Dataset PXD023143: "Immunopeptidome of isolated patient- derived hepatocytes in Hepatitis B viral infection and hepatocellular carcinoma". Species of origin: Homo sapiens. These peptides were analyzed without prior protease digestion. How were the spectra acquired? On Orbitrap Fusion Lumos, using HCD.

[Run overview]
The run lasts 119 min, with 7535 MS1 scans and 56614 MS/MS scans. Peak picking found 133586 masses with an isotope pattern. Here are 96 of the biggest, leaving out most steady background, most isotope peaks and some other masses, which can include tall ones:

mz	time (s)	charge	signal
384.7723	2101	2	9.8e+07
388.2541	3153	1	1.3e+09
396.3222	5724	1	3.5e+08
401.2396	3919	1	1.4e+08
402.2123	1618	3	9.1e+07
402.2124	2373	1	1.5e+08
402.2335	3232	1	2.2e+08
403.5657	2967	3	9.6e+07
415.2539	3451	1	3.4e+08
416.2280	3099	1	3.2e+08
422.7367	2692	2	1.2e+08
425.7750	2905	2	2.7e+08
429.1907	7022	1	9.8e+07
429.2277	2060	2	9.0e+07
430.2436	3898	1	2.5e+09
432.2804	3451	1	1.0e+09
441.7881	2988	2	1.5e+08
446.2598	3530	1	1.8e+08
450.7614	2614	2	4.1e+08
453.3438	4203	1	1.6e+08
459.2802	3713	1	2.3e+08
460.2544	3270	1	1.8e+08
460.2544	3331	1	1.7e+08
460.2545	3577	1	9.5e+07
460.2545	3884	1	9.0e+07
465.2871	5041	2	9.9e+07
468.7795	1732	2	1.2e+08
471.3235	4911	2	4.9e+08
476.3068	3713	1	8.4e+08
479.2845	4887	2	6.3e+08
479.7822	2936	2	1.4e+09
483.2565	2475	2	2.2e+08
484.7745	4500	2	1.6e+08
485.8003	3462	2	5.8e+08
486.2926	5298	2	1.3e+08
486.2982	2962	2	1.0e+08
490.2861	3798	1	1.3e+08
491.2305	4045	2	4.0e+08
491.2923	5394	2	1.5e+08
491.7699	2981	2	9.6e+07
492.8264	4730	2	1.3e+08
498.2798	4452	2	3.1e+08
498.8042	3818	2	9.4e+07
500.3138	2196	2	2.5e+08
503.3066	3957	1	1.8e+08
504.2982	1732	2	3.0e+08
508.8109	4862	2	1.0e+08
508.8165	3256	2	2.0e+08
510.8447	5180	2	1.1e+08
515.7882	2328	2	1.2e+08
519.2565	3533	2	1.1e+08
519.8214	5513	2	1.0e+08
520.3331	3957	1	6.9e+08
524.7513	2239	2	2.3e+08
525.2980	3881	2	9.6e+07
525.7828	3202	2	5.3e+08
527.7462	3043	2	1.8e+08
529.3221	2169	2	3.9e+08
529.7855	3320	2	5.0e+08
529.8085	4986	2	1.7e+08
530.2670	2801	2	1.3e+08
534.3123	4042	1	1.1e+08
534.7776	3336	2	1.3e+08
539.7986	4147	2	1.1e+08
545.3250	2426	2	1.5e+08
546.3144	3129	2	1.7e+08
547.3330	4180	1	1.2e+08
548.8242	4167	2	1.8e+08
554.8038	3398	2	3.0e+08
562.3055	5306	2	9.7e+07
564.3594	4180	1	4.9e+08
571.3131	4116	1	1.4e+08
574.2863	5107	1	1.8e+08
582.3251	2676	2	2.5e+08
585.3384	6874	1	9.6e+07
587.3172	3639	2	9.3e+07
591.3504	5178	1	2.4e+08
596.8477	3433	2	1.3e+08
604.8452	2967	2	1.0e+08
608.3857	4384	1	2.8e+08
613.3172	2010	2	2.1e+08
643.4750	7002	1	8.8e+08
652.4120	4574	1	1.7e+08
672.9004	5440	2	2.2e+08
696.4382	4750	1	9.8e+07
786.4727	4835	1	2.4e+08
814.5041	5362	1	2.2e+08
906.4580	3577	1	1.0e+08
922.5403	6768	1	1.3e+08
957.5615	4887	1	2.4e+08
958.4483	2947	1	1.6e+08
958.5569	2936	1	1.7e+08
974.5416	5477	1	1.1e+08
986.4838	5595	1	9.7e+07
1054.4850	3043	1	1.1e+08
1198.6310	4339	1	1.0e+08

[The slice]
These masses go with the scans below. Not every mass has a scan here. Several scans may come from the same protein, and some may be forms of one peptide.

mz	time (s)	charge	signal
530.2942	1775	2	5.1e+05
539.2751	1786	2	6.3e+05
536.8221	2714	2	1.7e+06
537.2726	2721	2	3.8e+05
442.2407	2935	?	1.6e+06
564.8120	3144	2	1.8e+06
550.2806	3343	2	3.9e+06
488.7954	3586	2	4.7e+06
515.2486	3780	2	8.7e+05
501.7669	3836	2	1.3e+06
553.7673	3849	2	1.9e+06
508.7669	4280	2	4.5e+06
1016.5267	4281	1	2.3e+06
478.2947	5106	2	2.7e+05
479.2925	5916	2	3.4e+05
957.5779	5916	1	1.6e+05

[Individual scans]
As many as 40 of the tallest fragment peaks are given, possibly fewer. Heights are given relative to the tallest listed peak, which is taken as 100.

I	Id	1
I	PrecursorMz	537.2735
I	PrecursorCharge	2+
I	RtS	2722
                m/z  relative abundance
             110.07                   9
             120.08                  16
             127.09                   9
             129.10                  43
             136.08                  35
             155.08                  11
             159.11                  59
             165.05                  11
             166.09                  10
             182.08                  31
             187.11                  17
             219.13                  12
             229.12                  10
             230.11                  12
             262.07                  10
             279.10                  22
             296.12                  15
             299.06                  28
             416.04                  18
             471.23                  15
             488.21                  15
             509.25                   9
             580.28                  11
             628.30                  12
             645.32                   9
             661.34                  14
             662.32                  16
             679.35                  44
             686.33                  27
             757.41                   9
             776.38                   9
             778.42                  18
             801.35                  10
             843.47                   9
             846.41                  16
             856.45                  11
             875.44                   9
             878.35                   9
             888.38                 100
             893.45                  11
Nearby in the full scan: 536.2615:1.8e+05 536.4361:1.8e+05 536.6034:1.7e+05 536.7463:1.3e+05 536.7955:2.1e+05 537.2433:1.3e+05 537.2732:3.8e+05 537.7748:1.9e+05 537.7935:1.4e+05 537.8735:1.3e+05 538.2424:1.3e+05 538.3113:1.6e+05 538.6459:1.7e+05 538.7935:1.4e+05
First choice: QLHSNVVNY
Confidence: secure
Assigned peaks:
110.07 immonium H
136.08 immonium Y
182.08 y1+
279.10 y2-NH3+
296.12 y2+
580.28 b5+
661.34 b6-H2O+
662.32 b6-NH3+
679.35 b6+
778.42 b7+
875.44 b8-NH3+

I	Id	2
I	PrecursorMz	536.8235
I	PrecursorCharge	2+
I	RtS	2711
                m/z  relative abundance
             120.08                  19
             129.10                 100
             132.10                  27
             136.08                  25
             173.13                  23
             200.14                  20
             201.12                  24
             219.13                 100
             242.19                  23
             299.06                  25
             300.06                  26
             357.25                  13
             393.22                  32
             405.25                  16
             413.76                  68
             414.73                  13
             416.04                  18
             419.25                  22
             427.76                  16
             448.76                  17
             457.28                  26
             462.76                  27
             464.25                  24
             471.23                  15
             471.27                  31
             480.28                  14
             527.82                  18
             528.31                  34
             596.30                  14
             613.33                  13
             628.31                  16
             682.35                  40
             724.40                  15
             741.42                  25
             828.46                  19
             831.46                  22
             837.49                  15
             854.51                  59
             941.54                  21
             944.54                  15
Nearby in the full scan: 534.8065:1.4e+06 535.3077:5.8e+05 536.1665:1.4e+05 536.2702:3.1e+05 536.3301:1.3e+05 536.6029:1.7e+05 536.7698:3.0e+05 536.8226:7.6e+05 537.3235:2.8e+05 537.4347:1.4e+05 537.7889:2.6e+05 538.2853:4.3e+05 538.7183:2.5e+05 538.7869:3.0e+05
First choice: KLKQENLSL
Confidence: secure
Assigned peaks:
132.10 y1+
201.12 y2-H2O+
219.13 y2+
242.19 b2+
419.25 b7-NH3++
427.76 b7++
462.76 b8-NH3++
471.27 b8++
527.82 prec-H2O++
528.31 prec-NH3++
724.40 b6-NH3+
741.42 b6+
831.46 y7+
837.49 b7-NH3+
854.51 b7+
941.54 b8+
944.54 y8+

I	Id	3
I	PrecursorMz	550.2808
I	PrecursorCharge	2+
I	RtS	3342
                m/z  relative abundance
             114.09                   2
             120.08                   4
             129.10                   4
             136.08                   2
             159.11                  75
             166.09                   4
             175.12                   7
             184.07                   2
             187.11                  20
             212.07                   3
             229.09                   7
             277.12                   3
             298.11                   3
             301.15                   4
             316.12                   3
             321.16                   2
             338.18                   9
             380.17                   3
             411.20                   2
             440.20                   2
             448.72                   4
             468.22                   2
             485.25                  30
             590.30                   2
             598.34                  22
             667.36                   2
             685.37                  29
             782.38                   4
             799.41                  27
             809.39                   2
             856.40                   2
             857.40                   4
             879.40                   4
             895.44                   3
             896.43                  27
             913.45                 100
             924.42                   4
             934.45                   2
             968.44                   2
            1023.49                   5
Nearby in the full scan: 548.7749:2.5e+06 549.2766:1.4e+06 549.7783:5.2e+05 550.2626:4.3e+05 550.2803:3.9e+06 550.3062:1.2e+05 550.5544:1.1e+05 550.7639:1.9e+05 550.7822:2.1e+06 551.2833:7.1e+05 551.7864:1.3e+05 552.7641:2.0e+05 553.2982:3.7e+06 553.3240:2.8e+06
First choice: SVNNSIFYR
Confidence: secure
Assigned peaks:
120.08 immonium F
136.08 immonium Y
159.11 a2+
175.12 y1+
187.11 b2+
229.09 internal NN
298.11 internal NNS-H2O
301.15 b3+
316.12 internal NNS
321.16 y2-NH3+
338.18 y2+
448.72 y7-NH3++
468.22 y3-NH3+
485.25 y3+
598.34 y4+
667.36 y5-H2O+
685.37 y5+
782.38 y6-NH3+
799.41 y6+
895.44 y7-H2O+
896.43 y7-NH3+
913.45 y7+

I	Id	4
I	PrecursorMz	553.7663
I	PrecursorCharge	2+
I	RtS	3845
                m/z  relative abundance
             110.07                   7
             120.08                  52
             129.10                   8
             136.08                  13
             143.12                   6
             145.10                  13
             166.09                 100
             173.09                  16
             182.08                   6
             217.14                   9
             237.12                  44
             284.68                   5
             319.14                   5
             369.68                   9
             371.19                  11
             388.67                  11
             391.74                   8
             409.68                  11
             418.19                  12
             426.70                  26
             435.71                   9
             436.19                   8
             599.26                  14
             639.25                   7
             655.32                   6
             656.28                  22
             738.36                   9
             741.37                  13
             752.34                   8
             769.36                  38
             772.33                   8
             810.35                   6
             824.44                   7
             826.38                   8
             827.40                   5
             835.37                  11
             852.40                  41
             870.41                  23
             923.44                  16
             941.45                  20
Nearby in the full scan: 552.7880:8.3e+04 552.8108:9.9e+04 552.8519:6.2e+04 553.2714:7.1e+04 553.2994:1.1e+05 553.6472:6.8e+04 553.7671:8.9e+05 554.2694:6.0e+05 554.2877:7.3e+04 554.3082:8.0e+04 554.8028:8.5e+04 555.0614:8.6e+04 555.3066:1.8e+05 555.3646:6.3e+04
First choice: NPSHYGITAF
Confidence: secure
Assigned peaks:
110.07 immonium H
120.08 immonium F
136.08 immonium Y
145.10 internal TA-CO
166.09 y1+
173.09 internal TA
237.12 y2+
418.19 b4-H2O+
426.70 b8-H2O++
435.71 b8++
436.19 b4+
599.26 b5+
639.25 b6-NH3+
655.32 internal PSHYGI
656.28 b6+
741.37 a7+
752.34 b7-NH3+
769.36 b7+
852.40 b8-H2O+
870.41 b8+
923.44 b9-H2O+
941.45 b9+

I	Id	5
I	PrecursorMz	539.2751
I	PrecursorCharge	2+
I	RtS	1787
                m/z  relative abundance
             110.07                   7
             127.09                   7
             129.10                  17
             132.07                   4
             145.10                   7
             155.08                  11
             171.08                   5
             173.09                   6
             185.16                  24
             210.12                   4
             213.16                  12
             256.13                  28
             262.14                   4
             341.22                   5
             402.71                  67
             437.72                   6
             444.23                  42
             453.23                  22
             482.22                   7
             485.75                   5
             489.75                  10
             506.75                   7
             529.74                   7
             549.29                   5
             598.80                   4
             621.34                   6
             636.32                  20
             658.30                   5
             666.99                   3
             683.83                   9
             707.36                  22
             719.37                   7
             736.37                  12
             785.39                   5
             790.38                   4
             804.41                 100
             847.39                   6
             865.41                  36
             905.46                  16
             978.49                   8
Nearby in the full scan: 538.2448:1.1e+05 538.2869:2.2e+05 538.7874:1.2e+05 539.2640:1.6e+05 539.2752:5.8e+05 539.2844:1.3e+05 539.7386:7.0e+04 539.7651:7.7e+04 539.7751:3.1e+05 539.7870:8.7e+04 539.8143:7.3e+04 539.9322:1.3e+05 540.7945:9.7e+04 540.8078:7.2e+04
First choice: ATTPASSSIDK
Confidence: secure
Assigned peaks:
129.10 y1-H2O+
145.10 a2+
155.08 b2-H2O+
173.09 b2+
256.13 b3-H2O+
262.14 y2+
402.71 y8++
444.23 y9-H2O++
453.23 y9++
549.29 y5+
636.32 y6+
707.36 y7+
804.41 y8+
905.46 y9+

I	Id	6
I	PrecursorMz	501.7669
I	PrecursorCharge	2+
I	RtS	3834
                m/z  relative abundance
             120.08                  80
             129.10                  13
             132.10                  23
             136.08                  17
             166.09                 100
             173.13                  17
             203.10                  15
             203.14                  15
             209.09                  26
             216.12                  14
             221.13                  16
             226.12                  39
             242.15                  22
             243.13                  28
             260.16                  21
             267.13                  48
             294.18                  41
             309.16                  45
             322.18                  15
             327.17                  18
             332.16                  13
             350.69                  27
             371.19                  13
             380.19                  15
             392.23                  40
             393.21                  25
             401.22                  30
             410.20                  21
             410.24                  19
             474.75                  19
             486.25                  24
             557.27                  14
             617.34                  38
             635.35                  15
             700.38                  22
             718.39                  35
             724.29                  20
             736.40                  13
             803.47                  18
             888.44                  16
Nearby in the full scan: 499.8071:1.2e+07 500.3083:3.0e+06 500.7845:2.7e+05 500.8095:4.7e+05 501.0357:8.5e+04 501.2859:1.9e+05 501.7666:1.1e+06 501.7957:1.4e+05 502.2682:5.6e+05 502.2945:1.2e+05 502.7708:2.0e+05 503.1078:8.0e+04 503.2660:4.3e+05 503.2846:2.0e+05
First choice: QPIAPQTTF
Confidence: secure
Assigned peaks:
120.08 immonium F
166.09 y1+
203.10 internal TT
209.09 b2-NH3+
226.12 b2+
267.13 y2+
309.16 internal PQT-H2O
322.18 b3-NH3+
327.17 internal PQT
392.23 b4-H2O+
393.21 b4-NH3+
410.24 b4+
617.34 b6-H2O+
635.35 b6+
718.39 b7-H2O+
736.40 b7+

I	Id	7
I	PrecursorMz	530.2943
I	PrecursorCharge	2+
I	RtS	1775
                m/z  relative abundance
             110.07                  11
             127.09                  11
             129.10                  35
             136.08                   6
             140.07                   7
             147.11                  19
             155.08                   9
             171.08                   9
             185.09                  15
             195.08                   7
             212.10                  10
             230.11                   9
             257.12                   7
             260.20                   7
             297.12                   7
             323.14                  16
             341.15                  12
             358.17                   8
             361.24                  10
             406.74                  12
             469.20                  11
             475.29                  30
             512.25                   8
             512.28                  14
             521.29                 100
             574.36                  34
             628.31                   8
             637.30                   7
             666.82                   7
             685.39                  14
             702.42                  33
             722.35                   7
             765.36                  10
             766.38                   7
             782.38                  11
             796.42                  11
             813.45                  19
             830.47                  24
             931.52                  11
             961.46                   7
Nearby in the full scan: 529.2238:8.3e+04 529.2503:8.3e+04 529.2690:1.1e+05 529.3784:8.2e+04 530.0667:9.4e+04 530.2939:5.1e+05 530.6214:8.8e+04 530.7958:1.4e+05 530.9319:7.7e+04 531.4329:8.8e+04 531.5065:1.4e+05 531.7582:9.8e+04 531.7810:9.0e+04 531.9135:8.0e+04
First choice: QTQQVNTLK
Confidence: secure
Assigned peaks:
129.10 y1-H2O+
147.11 y1+
212.10 b2-H2O+
230.11 b2+
257.12 internal QQ
260.20 y2+
341.15 b3-NH3+
358.17 b3+
361.24 y3+
406.74 y7-H2O++
469.20 b4-NH3+
475.29 y4+
521.29 prec-H2O++
574.36 y5+
685.39 y6-NH3+
702.42 y6+
782.38 b7-H2O+
813.45 y7-NH3+
830.47 y7+
931.52 y8+

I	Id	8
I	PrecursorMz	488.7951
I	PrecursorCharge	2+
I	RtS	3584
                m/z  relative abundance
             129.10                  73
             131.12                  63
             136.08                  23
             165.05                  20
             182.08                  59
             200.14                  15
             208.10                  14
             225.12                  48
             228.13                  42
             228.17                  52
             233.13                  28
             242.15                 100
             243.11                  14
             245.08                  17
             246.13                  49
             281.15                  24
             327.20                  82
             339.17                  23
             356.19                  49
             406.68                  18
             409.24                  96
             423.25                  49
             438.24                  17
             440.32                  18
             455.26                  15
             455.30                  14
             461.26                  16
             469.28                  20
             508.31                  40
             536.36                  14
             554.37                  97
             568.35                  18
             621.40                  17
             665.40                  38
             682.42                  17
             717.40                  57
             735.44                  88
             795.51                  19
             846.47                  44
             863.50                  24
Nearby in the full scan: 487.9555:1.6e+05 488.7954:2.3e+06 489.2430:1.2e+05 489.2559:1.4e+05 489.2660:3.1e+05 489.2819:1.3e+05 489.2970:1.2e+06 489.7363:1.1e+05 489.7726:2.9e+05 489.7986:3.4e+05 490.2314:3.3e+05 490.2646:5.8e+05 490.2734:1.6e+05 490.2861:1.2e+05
First choice: IQNLVKVY
Confidence: secure
Assigned peaks:
136.08 immonium Y
182.08 y1+
200.14 internal NL-CO
225.12 b2-NH3+
228.13 internal NL
228.17 internal VK
242.15 b2+
243.11 internal QN
281.15 y2+
327.20 internal NLV
339.17 b3-NH3+
356.19 b3+
409.24 y3+
440.32 internal LVKV
455.26 internal QNLV
455.30 internal NLVK
469.28 b4+
508.31 y4+
568.35 b5+
621.40 y5+
735.44 y6+
795.51 b7+
846.47 y7-NH3+
863.50 y7+

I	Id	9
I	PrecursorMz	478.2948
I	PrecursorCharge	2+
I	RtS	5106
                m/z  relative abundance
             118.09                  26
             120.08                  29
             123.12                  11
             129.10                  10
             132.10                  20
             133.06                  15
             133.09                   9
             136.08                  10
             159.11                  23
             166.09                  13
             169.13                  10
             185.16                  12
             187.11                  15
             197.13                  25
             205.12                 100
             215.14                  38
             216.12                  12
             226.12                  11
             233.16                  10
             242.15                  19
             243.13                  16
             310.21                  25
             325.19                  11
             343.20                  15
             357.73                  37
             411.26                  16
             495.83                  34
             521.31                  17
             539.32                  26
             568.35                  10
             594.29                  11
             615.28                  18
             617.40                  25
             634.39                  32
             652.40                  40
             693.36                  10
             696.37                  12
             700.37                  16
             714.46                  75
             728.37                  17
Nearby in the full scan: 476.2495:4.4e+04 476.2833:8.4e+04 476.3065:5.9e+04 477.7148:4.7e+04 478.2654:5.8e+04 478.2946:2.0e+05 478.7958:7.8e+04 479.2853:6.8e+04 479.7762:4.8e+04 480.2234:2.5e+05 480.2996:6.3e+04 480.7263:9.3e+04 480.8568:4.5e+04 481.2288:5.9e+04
First choice: QLTPVLVSV
Confidence: secure
Assigned peaks:
118.09 y1+
187.11 y2-H2O+
205.12 y2+
242.15 b2+
310.21 internal PVL
325.19 b3-H2O+
343.20 b3+
411.26 internal LTPV
521.31 b5-H2O+
539.32 b5+
634.39 b6-H2O+
652.40 b6+

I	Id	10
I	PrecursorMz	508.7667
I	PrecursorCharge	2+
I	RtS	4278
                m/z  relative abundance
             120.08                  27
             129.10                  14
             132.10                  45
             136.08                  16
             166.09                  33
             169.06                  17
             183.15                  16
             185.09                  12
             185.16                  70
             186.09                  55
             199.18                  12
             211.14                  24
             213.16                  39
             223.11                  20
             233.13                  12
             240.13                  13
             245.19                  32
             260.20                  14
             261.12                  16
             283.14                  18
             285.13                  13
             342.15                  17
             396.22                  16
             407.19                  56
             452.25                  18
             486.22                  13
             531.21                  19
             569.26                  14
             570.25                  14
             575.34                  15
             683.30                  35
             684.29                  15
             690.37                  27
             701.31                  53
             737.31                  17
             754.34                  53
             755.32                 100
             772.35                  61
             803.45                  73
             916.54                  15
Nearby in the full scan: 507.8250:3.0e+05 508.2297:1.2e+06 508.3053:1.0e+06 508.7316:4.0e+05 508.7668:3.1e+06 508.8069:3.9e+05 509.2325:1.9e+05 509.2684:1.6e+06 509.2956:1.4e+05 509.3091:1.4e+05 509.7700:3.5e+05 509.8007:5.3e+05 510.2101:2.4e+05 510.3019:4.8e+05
First choice: QLDETNALL
Confidence: secure
Assigned peaks:
132.10 y1+
245.19 y2+
486.22 b4+
569.26 b5-H2O+
683.30 b6-H2O+
684.29 b6-NH3+
701.31 b6+
754.34 b7-H2O+
755.32 b7-NH3+
772.35 b7+

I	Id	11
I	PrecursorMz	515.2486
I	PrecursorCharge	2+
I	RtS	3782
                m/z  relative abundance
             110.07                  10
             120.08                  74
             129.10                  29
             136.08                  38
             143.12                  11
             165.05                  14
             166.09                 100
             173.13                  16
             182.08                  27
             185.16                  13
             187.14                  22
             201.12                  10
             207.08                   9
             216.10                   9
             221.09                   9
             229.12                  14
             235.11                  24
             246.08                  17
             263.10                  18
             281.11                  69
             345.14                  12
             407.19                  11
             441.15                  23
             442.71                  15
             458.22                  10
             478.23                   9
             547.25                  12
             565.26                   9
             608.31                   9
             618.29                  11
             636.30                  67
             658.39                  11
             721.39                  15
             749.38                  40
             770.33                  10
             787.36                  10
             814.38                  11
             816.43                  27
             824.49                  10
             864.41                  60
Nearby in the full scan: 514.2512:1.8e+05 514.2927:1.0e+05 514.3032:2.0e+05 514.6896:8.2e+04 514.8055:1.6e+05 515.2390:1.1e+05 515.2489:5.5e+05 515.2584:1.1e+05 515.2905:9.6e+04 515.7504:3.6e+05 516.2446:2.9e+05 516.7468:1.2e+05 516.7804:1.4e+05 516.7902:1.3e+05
First choice: KYDASAIDF
Confidence: secure
Assigned peaks:
120.08 immonium F
136.08 immonium Y
166.09 y1+
201.12 internal ID-CO
229.12 internal ID
263.10 y2-H2O+
281.11 y2+
345.14 internal DASA
407.19 b3+
478.23 b4+
547.25 b5-H2O+
565.26 b5+
608.31 a6+
618.29 b6-H2O+
636.30 b6+
721.39 a7+
749.38 b7+
864.41 b8+

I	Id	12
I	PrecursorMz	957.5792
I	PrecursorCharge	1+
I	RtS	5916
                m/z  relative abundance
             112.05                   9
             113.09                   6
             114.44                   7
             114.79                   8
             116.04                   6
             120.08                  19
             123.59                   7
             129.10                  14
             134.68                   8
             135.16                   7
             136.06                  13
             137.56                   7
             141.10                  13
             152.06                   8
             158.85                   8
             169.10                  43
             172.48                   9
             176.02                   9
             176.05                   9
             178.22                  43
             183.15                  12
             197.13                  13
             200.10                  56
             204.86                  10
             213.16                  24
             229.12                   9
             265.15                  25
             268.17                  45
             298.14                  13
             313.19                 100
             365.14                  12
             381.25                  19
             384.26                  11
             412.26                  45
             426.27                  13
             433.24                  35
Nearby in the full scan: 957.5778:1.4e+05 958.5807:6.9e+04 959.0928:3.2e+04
First choice: AQIVLPAVF
Confidence: secure
Assigned peaks:
120.08 immonium F
141.10 internal PA-CO
169.10 internal PA
200.10 b2+
213.16 internal IV
265.15 y2+
268.17 internal PAV
313.19 b3+
381.25 internal VLPA
384.26 a4+
412.26 b4+
433.24 y4+

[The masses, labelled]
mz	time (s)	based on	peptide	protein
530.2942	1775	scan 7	QTQQVNTLK	ROCK2
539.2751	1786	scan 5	ATTPASSSIDK	SREBF1
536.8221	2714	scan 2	KLKQENLSL	SREBF1
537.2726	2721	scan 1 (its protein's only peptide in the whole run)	QLHSNVVNY	RNPEP (rests on one peptide)
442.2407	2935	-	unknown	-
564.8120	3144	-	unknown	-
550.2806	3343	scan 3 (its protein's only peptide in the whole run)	SVNNSIFYR	DHX16 (rests on one peptide)
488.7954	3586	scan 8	IQNLVKVY	ABCA1
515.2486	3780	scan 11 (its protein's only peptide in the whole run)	KYDASAIDF	ELF3 (rests on one peptide)
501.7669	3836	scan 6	QPIAPQTTF	CCAR1
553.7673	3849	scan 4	NPSHYGITAF	ABCA1
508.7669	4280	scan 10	QLDETNALL	ROCK2
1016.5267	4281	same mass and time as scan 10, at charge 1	QLDETNALL	ROCK2
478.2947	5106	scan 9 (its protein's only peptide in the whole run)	QLTPVLVSV	ABCC2 (rests on one peptide)
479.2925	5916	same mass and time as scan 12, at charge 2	AQIVLPAVF	ABCA1
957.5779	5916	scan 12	AQIVLPAVF	ABCA1

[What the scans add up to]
- Scans 2 and 5: 2 peptides of Sterol regulatory element-binding protein 1 (SREBF1, P36956). These scans cover residues 379-387 and 957-967 of its 1147 residues.
- Scans 4, 8 and 12: 3 peptides of Phospholipid-transporting ATPase ABCA1 (ABCA1, O95477). These scans cover residues 901-908, 1349-1357 and 1623-1632 of its 2261 residues.
- Scans 7 and 10: 2 peptides of Rho-associated protein kinase 2 (ROCK2, O75116). These scans cover residues 563-571 and 813-821 of its 1388 residues.